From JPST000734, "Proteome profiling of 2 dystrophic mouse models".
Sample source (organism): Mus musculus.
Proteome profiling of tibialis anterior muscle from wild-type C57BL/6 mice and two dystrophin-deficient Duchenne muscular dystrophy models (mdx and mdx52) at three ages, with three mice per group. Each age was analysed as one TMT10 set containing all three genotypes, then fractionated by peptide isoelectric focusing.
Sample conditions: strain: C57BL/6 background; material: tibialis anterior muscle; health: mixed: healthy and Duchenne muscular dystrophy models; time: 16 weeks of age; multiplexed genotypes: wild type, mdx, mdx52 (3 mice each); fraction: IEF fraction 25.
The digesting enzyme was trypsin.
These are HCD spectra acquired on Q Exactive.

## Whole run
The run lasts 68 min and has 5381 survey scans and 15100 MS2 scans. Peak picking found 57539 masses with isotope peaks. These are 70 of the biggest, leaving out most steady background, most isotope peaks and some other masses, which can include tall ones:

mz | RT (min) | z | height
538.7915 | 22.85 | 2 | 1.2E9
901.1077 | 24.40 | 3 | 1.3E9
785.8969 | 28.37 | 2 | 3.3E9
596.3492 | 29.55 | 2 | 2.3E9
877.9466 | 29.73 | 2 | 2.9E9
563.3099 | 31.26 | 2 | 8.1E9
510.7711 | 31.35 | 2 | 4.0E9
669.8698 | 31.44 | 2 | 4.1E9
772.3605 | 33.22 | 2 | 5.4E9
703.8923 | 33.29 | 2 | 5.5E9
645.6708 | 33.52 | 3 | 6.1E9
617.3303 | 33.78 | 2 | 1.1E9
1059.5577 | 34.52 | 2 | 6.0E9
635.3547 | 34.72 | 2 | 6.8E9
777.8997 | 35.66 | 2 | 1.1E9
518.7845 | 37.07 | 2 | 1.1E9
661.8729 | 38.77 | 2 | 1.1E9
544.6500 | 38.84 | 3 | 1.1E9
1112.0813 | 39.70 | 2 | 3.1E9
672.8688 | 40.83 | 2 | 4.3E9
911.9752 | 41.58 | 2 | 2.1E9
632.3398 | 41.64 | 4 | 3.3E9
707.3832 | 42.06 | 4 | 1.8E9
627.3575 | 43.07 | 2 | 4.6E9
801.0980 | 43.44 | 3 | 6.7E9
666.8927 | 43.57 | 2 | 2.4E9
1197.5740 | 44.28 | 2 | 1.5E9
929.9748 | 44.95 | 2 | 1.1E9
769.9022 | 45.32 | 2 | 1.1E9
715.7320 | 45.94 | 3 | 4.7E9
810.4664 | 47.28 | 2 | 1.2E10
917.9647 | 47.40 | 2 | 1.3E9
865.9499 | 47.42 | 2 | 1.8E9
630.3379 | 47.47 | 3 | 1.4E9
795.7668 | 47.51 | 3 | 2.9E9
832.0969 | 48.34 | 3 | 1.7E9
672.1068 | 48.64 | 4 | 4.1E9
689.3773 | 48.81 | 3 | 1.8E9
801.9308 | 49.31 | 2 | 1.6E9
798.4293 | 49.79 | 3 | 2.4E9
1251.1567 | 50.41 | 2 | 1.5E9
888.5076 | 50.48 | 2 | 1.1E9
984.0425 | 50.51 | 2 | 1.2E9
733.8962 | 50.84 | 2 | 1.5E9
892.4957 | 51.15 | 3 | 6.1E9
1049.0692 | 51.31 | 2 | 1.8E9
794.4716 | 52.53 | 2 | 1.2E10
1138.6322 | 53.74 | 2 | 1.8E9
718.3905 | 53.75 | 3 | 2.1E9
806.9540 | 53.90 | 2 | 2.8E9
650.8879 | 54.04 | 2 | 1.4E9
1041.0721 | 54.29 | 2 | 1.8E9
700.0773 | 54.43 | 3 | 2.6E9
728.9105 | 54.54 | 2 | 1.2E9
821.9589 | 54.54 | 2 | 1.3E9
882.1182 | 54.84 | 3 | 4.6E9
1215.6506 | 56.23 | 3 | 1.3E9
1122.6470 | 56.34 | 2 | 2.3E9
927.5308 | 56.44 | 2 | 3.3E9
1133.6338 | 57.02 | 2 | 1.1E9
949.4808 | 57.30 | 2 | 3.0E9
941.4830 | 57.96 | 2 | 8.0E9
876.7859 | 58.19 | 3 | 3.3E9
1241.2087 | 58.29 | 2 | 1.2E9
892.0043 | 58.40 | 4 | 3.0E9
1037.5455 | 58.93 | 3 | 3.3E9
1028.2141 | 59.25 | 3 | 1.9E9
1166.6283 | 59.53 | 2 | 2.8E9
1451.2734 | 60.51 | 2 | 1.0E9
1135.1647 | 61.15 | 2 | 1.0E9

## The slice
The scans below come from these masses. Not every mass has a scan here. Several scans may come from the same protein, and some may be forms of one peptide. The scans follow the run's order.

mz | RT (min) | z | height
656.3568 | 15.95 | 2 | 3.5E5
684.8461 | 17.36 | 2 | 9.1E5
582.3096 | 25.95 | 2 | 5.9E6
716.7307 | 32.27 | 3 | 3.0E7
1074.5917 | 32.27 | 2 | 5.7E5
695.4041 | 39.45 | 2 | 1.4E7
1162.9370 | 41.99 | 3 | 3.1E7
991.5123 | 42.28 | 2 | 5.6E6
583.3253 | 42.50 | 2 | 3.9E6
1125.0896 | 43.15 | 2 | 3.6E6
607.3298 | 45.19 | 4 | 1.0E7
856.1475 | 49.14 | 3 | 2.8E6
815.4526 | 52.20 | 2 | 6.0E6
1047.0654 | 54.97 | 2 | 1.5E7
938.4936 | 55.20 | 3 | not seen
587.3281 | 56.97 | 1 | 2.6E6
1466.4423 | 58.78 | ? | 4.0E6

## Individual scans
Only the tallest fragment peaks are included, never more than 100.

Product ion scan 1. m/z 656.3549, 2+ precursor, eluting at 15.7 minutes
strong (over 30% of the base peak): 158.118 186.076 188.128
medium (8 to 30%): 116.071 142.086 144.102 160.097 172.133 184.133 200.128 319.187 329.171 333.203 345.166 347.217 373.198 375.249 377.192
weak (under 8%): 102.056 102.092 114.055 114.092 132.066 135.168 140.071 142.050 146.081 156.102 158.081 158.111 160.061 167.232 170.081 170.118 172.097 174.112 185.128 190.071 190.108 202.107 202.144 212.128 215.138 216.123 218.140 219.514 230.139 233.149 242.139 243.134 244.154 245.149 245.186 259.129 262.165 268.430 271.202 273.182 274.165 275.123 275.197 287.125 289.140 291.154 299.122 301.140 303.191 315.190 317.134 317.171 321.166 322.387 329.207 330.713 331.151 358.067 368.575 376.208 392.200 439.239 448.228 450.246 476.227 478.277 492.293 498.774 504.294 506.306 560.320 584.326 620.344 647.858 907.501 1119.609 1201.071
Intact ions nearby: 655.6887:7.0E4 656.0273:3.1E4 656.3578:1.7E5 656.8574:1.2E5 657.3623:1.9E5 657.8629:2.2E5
Proposed peptide: no confident match

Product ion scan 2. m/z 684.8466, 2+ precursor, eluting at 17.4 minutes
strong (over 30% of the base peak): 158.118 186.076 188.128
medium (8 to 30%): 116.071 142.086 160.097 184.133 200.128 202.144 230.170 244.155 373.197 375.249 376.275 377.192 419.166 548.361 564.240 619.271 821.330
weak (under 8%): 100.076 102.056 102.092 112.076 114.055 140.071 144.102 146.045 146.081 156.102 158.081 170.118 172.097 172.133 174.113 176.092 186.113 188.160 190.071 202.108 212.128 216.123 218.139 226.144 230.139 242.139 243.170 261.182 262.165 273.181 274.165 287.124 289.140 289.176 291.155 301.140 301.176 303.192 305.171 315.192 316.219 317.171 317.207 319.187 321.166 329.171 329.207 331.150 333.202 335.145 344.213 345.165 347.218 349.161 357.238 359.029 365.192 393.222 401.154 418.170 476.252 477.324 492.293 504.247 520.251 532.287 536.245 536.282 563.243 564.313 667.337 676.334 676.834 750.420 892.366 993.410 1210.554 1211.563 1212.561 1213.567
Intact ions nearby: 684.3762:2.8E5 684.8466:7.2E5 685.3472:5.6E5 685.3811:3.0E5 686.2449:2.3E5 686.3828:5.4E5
Proposed peptide: [TMT6plex]-NC[Carbamidomethyl]DSDATK[TMT6plex] (0.90)
From: Tryptophan--tRNA ligase, cytoplasmic (Wars1, P32921)
Labelled peaks: 376.275 y1, 477.324 y2, 548.361 y3, 750.420 y5, 344.213 b1, 504.247 b2, 619.271 b3, 821.330 b5, 892.366 b6, 993.410 b7, 316.219 a1, 476.252 a2, 676.334 parent-NH3(2+), 230.170 whole tag, 676.834 parent-NH3(2+)+i

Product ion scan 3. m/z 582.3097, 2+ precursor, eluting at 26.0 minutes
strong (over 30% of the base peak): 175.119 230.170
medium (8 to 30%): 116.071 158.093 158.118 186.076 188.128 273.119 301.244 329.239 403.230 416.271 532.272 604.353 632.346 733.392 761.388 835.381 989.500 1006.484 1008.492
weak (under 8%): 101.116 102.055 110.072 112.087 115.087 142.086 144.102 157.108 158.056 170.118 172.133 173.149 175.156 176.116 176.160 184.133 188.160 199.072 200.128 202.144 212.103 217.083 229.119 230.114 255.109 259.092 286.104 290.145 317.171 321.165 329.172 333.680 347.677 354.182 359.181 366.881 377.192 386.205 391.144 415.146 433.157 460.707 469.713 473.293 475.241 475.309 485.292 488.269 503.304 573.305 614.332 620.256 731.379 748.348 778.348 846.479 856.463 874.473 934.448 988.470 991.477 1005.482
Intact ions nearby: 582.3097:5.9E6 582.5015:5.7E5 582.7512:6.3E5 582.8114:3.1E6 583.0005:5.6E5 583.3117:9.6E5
Proposed peptide: [TMT6plex]-VSSEELDR (0.99)
From: Autophagy-related protein 101 (Atg101, Q9D8Z6)
Labelled peaks: 175.119 y1, 290.145 y2, 403.230 y3, 532.272 y4, 748.348 y6, 835.381 y7, 329.239 b1, 416.271 b2, 503.304 b3, 632.346 b4, 761.388 b5, 874.473 b6, 989.500 b7, 157.108 y1-H2O, 158.093 y1-NH3, 273.119 y2-NH3, 386.205 y3-NH3, 485.292 b3-H2O, 614.332 b4-H2O, 856.463 b6-H2O, 301.244 a1, 475.309 a3, 604.353 a4, 733.392 a5, 846.479 a6, 573.305 parent-H2O(2+), 199.072 internal SE-H2O, 217.083 internal SE, 229.119 internal LD, 259.092 internal EE, 433.157 internal SSEE, 102.055 Imm-E, 112.087 Imm-R-NH3, 230.170 whole tag

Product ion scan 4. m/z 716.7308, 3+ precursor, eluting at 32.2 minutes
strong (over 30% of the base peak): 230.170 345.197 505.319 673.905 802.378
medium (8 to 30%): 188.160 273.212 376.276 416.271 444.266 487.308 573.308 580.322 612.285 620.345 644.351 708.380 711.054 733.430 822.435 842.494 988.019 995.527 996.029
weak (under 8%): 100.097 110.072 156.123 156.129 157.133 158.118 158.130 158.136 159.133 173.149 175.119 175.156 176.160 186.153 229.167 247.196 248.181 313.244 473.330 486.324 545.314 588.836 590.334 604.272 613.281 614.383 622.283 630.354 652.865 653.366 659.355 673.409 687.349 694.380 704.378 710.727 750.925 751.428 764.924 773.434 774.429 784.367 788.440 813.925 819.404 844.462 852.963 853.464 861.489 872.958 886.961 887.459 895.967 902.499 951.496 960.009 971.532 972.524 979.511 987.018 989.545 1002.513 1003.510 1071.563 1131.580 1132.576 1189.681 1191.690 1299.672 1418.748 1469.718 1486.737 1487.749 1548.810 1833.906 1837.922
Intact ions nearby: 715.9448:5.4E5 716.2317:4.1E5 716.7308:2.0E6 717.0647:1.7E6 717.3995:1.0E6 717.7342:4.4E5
Proposed peptide: [TMT6plex]-DVENDK[TMT6plex]QQLDEK[TMT6plex] (0.99)
From: Myosin-1 (Myh1, Q5SX40)
Labelled peaks: 376.276 y1, 505.319 y2, 620.345 y3, 733.430 y4, 861.489 y5, 989.545 y6, 673.905 y7(2+), 788.440 y9(2+), 852.963 y10(2+), 902.499 y11(2+), 345.197 b1, 444.266 b2, 573.308 b3, 687.349 b4, 802.378 b5, 580.322 b6(2+), 644.351 b7(2+), 708.380 b8(2+), 764.924 b9(2+), 822.435 b10(2+), 886.961 b11(2+), 487.308 y2-H2O, 844.462 y5-NH3, 971.532 y6-H2O, 972.524 y6-NH3, 784.367 b5-H2O, 813.925 b10-NH3(2+), 416.271 a2, 545.314 a3, 659.355 a4, 710.727 parent-H2O(3+), 711.054 parent-NH3(3+), 486.324 internal K[TMT6plex]Q, 614.383 internal K[TMT6plex]QQ, 230.170 whole tag, 853.464 y10(2+)+i, 887.459 b11(2+)+i

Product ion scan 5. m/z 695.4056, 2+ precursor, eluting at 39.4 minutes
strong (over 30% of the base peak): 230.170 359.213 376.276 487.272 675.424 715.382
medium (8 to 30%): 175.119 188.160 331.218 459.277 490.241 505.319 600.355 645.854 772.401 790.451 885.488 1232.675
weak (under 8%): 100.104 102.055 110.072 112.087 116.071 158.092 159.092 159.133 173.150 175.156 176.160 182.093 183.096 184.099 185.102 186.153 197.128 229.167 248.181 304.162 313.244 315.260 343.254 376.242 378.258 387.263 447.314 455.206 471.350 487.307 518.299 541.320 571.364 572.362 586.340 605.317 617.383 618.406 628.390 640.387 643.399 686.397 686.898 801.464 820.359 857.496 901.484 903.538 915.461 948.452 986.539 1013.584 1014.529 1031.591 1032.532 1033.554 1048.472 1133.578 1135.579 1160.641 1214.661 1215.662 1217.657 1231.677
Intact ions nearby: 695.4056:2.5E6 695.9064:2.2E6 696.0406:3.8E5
Proposed peptide: [TMT6plex]-EQLDGLEK[TMT6plex] (0.99)
From: Mitochondrial potassium channel (Ccdc51, Q3URS9)
Labelled peaks: 376.276 y1, 505.319 y2, 618.406 y3, 675.424 y4, 790.451 y5, 903.538 y6, 1031.591 y7, 359.213 b1, 487.272 b2, 600.355 b3, 715.382 b4, 772.401 b5, 885.488 b6, 1014.529 b7, 487.307 y2-H2O, 1013.584 y7-H2O, 331.218 a1, 459.277 a2, 572.362 a3, 857.496 a6, 986.539 a7, 686.397 parent-H2O(2+), 102.055 Imm-E, 230.170 whole tag

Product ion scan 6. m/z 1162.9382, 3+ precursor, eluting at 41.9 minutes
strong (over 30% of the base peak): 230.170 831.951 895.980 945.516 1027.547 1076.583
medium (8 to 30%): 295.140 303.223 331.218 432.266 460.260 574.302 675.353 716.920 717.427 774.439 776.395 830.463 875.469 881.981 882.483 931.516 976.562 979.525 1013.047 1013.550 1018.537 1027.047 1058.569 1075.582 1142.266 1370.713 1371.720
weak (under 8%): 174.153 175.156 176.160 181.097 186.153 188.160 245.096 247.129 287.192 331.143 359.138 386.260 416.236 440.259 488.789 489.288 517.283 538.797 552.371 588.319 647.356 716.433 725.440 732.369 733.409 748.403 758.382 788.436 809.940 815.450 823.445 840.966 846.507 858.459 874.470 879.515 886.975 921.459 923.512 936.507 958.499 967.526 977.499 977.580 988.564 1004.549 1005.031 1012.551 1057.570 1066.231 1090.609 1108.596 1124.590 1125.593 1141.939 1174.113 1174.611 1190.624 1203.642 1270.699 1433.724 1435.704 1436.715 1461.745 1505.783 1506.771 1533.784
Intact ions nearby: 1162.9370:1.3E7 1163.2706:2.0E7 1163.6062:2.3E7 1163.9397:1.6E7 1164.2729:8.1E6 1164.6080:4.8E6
Proposed peptide: [TMT6plex]-TEGGTTVTVK[TMT6plex]DDQVYPM[Oxidation]NPPK[Succinyl]YDK[TMT6plex] (0.80) / [TMT6plex]-TEGGTTVTVK[TMT6plex]DDQVYP[Oxidation]MNPPK[Succinyl]YDK[TMT6plex] (0.10)
The doubt is over which residue is modified.
From: Myosin-1 (Myh1, Q5SX40)
Labelled peaks (first sequence): 882.483 y4, 979.525 y5, 1076.583 y6, 538.797 y6(2+), 1190.624 y7, 331.218 b1, 460.260 b2, 517.283 b3, 574.302 b4, 675.353 b5, 776.395 b6, 875.469 b7, 1075.582 b9, 716.920 b10(2+), 774.439 b11(2+), 831.951 b12(2+), 895.980 b13(2+), 945.516 b14(2+), 1027.047 b15(2+), 1058.569 y6-H2O, 1370.713 y9-CH4SO, 1533.784 y10-CH4SO, 758.382 b6-H2O, 958.499 b8-H2O, 1057.570 b9-H2O, 823.445 b12-NH3(2+), 886.975 b13-H2O(2+), 936.507 b14-H2O(2+), 1018.537 b15-NH3(2+), 303.223 a1, 432.266 a2, 489.288 a3, 647.356 a5, 748.403 a6, 245.096 internal PM[Oxidation], 359.138 internal PM[Oxidation]N, 588.319 internal K[TMT6plex]DD, 230.170 whole tag, 717.427 b10(2+)+i, 1027.547 b15(2+)+i, 1371.720 y9-CH4SO+i

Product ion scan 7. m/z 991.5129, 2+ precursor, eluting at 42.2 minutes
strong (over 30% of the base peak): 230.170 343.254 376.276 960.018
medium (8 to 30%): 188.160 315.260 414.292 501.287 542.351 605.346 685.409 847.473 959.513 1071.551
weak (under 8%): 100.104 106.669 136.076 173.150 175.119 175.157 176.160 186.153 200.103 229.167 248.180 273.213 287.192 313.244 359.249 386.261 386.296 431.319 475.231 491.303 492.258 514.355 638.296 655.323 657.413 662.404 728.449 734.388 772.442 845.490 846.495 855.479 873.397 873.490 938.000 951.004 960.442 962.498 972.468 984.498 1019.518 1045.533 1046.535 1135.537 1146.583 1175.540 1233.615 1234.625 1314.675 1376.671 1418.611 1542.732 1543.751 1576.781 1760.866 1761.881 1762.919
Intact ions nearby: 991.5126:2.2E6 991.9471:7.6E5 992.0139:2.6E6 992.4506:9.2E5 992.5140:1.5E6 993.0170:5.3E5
Proposed peptide: [TMT6plex]-LAQE[Methyl]STM[Oxidation]DVE[Methyl]NDK[TMT6plex] (0.90)
From: Myosin-1 (Myh1, Q5SX40)
Labelled peaks: 376.276 y1, 491.303 y2, 605.346 y3, 847.473 y5, 962.498 y6, 343.254 b1, 414.292 b2, 542.351 b3, 685.409 b4, 772.442 b5, 873.490 b6, 1234.625 b9, 359.249 y1-NH3, 1045.533 y7-CH4SO, 1146.583 y8-CH4SO, 1233.615 y9-CH4SO, 1376.671 y10-CH4SO, 855.479 b6-H2O, 1071.551 b8-CH4SO, 315.260 a1, 386.296 a2, 514.355 a3, 657.413 a4, 845.490 a6, 959.513 parent-CH4SO(2+), 200.103 internal AQ, 230.170 whole tag, 960.018 parent-CH4SO(2+)+i, 1046.535 y7-CH4SO+i

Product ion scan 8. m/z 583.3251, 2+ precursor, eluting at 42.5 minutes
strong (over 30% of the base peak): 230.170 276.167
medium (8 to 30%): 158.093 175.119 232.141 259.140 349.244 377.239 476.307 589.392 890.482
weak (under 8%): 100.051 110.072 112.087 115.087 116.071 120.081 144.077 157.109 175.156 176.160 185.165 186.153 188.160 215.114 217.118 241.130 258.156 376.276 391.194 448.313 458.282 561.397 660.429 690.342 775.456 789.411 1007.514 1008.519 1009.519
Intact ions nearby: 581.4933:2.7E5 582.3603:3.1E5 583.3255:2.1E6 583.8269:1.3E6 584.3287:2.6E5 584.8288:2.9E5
Proposed peptide: [TMT6plex]-FVIADDTR (0.99)
From: Interferon-induced helicase C domain-containing protein 1 (Ifih1, Q8R5F7)
Labelled peaks: 175.119 y1, 276.167 y2, 391.194 y3, 690.342 y6, 789.411 y7, 377.239 b1, 476.307 b2, 589.392 b3, 660.429 b4, 775.456 b5, 890.482 b6, 157.109 y1-H2O, 158.093 y1-NH3, 258.156 y2-H2O, 259.140 y2-NH3, 349.244 a1, 448.313 a2, 561.397 a3, 112.087 Imm-R-NH3, 120.081 Imm-F, 230.170 whole tag

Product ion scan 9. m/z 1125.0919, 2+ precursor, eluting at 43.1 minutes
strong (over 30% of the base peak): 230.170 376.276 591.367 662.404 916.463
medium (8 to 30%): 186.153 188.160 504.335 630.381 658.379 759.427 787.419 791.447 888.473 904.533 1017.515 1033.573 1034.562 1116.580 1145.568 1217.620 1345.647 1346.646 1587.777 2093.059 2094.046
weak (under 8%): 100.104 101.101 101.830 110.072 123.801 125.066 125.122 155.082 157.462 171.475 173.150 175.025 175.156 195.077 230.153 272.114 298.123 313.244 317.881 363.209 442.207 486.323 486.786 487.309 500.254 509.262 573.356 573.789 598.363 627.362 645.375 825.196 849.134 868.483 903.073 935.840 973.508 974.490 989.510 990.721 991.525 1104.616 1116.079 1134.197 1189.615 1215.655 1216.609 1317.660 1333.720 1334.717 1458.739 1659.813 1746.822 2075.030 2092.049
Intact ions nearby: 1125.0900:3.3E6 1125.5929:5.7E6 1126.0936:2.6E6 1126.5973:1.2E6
Proposed peptide: QK[TMT6plex]YEETHAELEASQK[TMT6plex] (0.99)
From: Myosin-1 (Myh1, Q5SX40) (or a close relative)
Labelled peaks: 376.276 y1, 504.335 y2, 591.367 y3, 662.404 y4, 791.447 y5, 904.533 y6, 1033.573 y7, 1104.616 y8, 486.323 b2, 1145.568 b7, 1216.609 b8, 1345.647 b9, 1458.739 b10, 1587.777 b11, 487.309 y2-NH3, 573.356 y3-H2O, 645.375 y4-NH3, 1746.822 y13-NH3, 1317.660 a9, 1116.079 parent-H2O(2+), 1116.580 parent-NH3(2+), 110.072 Imm-H, 230.170 whole tag, 1346.646 b9+i

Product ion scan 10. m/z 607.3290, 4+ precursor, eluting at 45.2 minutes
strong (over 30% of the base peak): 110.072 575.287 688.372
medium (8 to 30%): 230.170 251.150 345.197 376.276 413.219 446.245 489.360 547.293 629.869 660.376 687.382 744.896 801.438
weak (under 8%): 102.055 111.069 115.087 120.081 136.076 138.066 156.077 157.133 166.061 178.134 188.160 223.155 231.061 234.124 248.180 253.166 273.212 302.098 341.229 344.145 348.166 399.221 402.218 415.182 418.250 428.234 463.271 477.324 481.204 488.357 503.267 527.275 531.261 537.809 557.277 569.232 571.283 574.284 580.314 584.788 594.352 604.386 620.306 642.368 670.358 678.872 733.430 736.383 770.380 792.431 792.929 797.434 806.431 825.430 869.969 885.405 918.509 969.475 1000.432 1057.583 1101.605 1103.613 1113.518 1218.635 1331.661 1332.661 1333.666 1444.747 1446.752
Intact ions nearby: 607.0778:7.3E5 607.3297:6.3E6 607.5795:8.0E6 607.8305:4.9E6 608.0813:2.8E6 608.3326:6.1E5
Proposed peptide: [TMT6plex]-DTQ[Deamidated]LHLDDALRGQEDLK[TMT6plex] (0.99)
From: Myosin-1 (Myh1, Q5SX40) (or a close relative)
Labelled peaks: 376.276 y1, 489.360 y2, 604.386 y3, 733.430 y4, 918.509 y6, 537.809 y7(2+), 594.352 y8(2+), 629.869 y9(2+), 687.382 y10(2+), 744.896 y11(2+), 801.438 y12(2+), 869.969 y13(2+), 580.314 y13(3+), 345.197 b1, 446.245 b2, 575.287 b3, 688.372 b4, 825.430 b5, 413.219 b5(2+), 527.275 b7(2+), 584.788 b8(2+), 620.306 b9(2+), 969.475 b15(2+), 1057.583 y7-NH3, 678.872 y10-NH3(2+), 736.383 y11-NH3(2+), 792.431 y12-H2O(2+), 792.929 y12-NH3(2+), 428.234 b2-H2O, 557.277 b3-H2O, 670.358 b4-H2O, 418.250 a2, 547.293 a3, 660.376 a4, 797.434 a5, 223.155 internal LH-CO, 231.061 internal DD, 251.150 internal LH, 302.098 internal DDA, 341.229 internal ALR, 344.145 internal LDD, 415.182 internal LDDA, 481.204 internal HLDD, 102.055 Imm-E, 110.072 Imm-H, 230.170 whole tag

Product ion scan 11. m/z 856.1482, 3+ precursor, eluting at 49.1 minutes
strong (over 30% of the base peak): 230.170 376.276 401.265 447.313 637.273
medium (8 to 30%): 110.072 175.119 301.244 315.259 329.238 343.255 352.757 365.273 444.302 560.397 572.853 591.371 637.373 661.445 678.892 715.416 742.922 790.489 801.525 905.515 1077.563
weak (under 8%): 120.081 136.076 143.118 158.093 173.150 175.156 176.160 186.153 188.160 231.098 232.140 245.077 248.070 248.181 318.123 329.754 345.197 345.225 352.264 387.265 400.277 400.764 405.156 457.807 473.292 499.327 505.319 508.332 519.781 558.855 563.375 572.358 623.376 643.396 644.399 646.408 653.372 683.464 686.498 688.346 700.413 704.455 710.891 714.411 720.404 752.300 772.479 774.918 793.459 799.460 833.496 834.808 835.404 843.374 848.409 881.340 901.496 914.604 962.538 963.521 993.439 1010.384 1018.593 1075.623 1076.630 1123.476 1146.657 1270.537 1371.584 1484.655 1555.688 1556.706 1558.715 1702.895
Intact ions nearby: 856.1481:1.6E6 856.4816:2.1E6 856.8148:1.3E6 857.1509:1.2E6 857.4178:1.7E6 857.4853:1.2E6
Proposed peptide: [TMT6plex]-VK[TMT6plex]N[Deamidated]LTEEM[Oxidation]AGLDETIAK[TMT6plex] (0.99)
From: Myosin-1 (Myh1, Q5SX40) (or a close relative)
Labelled peaks: 376.276 y1, 447.313 y2, 560.397 y3, 661.445 y4, 790.489 y5, 905.515 y6, 1018.593 y7, 1075.623 y8, 1146.657 y9, 329.238 b1, 686.498 b2, 801.525 b3, 401.265 b3(2+), 914.604 b4, 457.807 b4(2+), 508.332 b5(2+), 572.853 b6(2+), 637.373 b7(2+), 710.891 b8(2+), 774.918 b10(2+), 772.479 y5-H2O, 499.327 b5-H2O(2+), 301.244 a1, 834.808 parent-CH4SO(3+), 231.098 internal TE, 245.077 internal DE, 473.292 internal K[TMT6plex]N[Deamidated], 230.170 whole tag, 1076.630 y8+i

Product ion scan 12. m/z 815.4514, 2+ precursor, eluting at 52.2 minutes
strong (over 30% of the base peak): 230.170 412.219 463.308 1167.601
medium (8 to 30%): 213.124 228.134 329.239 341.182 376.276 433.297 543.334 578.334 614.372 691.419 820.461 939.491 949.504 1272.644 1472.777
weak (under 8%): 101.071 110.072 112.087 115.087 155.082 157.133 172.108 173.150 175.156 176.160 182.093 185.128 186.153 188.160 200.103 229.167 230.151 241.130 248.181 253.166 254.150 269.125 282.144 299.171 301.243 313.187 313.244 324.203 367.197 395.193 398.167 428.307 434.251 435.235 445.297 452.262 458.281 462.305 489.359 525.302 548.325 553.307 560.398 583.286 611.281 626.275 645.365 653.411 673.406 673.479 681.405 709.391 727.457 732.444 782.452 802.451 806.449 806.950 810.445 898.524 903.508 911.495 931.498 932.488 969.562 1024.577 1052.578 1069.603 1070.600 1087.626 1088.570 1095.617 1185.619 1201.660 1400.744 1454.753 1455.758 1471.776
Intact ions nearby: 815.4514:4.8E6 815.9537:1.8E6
Proposed peptide: [Acetyl]-AVQALREELDSK[TMT6plex] (0.99)
From: Vacuolar ATPase assembly protein VMA22 (Vma22, Q8VE99)
Labelled peaks: 376.276 y1, 463.308 y2, 578.334 y3, 691.419 y4, 820.461 y5, 949.504 y6, 553.307 y7(2+), 645.365 y9(2+), 709.391 y10(2+), 213.124 b2, 341.182 b3, 412.219 b4, 525.302 b5, 681.405 b6, 810.445 b7, 939.491 b8, 1052.578 b9, 1167.601 b10, 445.297 y2-H2O, 673.406 y4-H2O, 802.451 y5-H2O, 931.498 y6-H2O, 1088.570 y7-NH3, 1201.660 y8-NH3, 395.193 b4-NH3, 185.128 a2, 313.187 a3, 653.411 a6, 782.452 a7, 911.495 a8, 1024.577 a9, 806.449 parent-H2O(2+), 172.108 internal QA-CO, 200.103 internal QA, 228.134 internal VQ, 299.171 internal VQA, 101.071 Imm-Q, 112.087 Imm-R-NH3, 230.170 whole tag, 806.950 parent-H2O(2+)+i

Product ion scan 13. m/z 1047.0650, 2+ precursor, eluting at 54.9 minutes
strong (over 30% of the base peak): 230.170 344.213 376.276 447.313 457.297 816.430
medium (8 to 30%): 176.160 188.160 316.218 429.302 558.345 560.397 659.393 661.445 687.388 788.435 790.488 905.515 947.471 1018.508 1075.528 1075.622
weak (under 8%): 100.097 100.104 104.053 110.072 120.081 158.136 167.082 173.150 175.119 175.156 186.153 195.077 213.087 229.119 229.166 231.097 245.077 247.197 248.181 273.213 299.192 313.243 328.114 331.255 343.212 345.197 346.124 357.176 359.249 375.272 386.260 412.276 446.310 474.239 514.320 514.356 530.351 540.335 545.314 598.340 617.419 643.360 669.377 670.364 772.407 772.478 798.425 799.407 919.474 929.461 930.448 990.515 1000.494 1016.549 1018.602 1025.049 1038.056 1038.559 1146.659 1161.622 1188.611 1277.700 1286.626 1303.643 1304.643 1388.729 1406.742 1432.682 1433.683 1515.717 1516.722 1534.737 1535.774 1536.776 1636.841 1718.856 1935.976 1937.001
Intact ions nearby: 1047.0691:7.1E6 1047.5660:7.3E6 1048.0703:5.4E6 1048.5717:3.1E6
Relative to scan 11, the neutral mass is about 473.31 Da lighter. Recurring here: that scan's y2, y3, y4, y5, y6, y7, y8 and y9.
Proposed peptide: [TMT6plex]-NLTEEMAGLDETIAK[TMT6plex] (0.99)
From: Myosin-1 (Myh1, Q5SX40) (or a close relative)
Labelled peaks: 376.276 y1, 447.313 y2, 560.397 y3, 661.445 y4, 790.488 y5, 905.515 y6, 1018.602 y7, 1075.622 y8, 1146.659 y9, 1277.700 y10, 1406.742 y11, 1535.774 y12, 1636.841 y13, 344.213 b1, 457.297 b2, 558.345 b3, 687.388 b4, 816.430 b5, 947.471 b6, 1018.508 b7, 1075.528 b8, 1188.611 b9, 1303.643 b10, 1432.682 b11, 359.249 y1-NH3, 772.478 y5-H2O, 1388.729 y11-H2O, 540.335 b3-H2O, 669.377 b4-H2O, 670.364 b4-NH3, 798.425 b5-H2O, 799.407 b5-NH3, 929.461 b6-H2O, 930.448 b6-NH3, 1000.494 b7-H2O, 1286.626 b10-NH3, 1515.717 b12-H2O, 316.218 a1, 429.302 a2, 530.351 a3, 659.393 a4, 788.435 a5, 919.474 a6, 990.515 a7, 1038.056 parent-H2O(2+), 1038.559 parent-NH3(2+), 213.087 internal TE-H2O, 229.119 internal LD, 231.097 internal TE, 245.077 internal DE, 328.114 internal DET-H2O, 346.124 internal DET, 357.176 internal AGLD, 104.053 Imm-M, 230.170 whole tag, 1304.643 b10+i, 1433.683 b11+i, 1516.722 b12-H2O+i, 1536.776 y12+i

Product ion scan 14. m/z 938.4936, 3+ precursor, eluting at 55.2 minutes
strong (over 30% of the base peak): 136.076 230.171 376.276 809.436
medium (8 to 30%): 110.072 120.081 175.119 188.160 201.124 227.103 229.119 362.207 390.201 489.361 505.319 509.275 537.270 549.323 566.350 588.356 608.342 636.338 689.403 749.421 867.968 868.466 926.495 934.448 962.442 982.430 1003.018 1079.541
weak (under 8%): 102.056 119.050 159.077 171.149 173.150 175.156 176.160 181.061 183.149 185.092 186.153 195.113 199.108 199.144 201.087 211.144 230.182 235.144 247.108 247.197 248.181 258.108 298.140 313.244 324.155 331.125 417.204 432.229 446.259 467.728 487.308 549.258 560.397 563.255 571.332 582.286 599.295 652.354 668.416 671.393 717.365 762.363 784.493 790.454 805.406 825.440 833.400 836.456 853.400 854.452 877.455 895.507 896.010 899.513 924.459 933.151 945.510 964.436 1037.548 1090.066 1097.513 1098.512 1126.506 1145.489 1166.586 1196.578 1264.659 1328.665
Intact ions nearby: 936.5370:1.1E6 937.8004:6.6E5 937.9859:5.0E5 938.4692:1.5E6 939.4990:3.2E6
Proposed peptide: [TMT6plex]-C[Carbamidomethyl]FVLSQDLAIRDELDGGEW[Trp->Kynurenin]K[TMT6plex] (0.90)
From: Integrin alpha-7 (Itga7, Q61738)
Labelled peaks: 376.276 y1, 566.350 y2, 809.436 y5, 924.459 y6, 1037.548 y7, 1166.586 y8, 867.968 y13(2+), 390.201 b1, 537.270 b2, 636.338 b3, 749.421 b4, 836.456 b5, 1079.541 b7, 945.510 b14(2+), 1003.018 b15(2+), 549.323 y2-NH3, 362.207 a1, 509.275 a2, 608.342 a3, 331.125 internal SQD, 102.056 Imm-E, 120.081 Imm-F, 230.171 whole tag, 868.466 y13(2+)+i

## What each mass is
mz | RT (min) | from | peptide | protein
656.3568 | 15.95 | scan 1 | unassigned | -
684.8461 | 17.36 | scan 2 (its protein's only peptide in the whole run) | [TMT6plex]-NC[Carbamidomethyl]DSDATK[TMT6plex] | Wars1 (rests on one peptide)
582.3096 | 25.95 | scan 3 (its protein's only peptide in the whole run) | [TMT6plex]-VSSEELDR | Atg101 (rests on one peptide)
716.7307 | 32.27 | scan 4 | [TMT6plex]-DVENDK[TMT6plex]QQLDEK[TMT6plex] | Myh1
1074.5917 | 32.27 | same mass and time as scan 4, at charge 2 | [TMT6plex]-DVENDK[TMT6plex]QQLDEK[TMT6plex] | Myh1
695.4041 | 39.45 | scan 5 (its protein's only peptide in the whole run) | [TMT6plex]-EQLDGLEK[TMT6plex] | Ccdc51 (rests on one peptide)
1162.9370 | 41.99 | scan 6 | [TMT6plex]-TEGGTTVTVK[TMT6plex]DDQVYPM[Oxidation]NPPK[Succinyl]YDK[TMT6plex] (site uncertain) | Myh1
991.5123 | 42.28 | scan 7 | [TMT6plex]-LAQE[Methyl]STM[Oxidation]DVE[Methyl]NDK[TMT6plex] | Myh1
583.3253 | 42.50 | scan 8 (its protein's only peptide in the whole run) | [TMT6plex]-FVIADDTR | Ifih1 (rests on one peptide)
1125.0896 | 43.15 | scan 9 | QK[TMT6plex]YEETHAELEASQK[TMT6plex] | Myh1 (or a close relative)
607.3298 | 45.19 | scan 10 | [TMT6plex]-DTQ[Deamidated]LHLDDALRGQEDLK[TMT6plex] | Myh1 (or a close relative)
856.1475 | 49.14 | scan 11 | [TMT6plex]-VK[TMT6plex]N[Deamidated]LTEEM[Oxidation]AGLDETIAK[TMT6plex] | Myh1 (or a close relative)
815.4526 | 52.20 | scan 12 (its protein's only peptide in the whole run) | [Acetyl]-AVQALREELDSK[TMT6plex] | Vma22 (rests on one peptide)
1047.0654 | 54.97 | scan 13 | [TMT6plex]-NLTEEMAGLDETIAK[TMT6plex] | Myh1 (or a close relative)
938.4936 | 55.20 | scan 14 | [TMT6plex]-C[Carbamidomethyl]FVLSQDLAIRDELDGGEW[Trp->Kynurenin]K[TMT6plex] | Itga7
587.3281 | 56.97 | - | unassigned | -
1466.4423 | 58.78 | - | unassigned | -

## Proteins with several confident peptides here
- Scans 4, 6, 7, 9, 10, 11 and 13: 7 peptides of Myosin-1 (Myh1, Q5SX40). These scans cover residues 64-87, 982-998, 1068-1086, 1465-1479 and 1659-1675 of its 1942 residues. 4 of the peptides could also come from a close relative.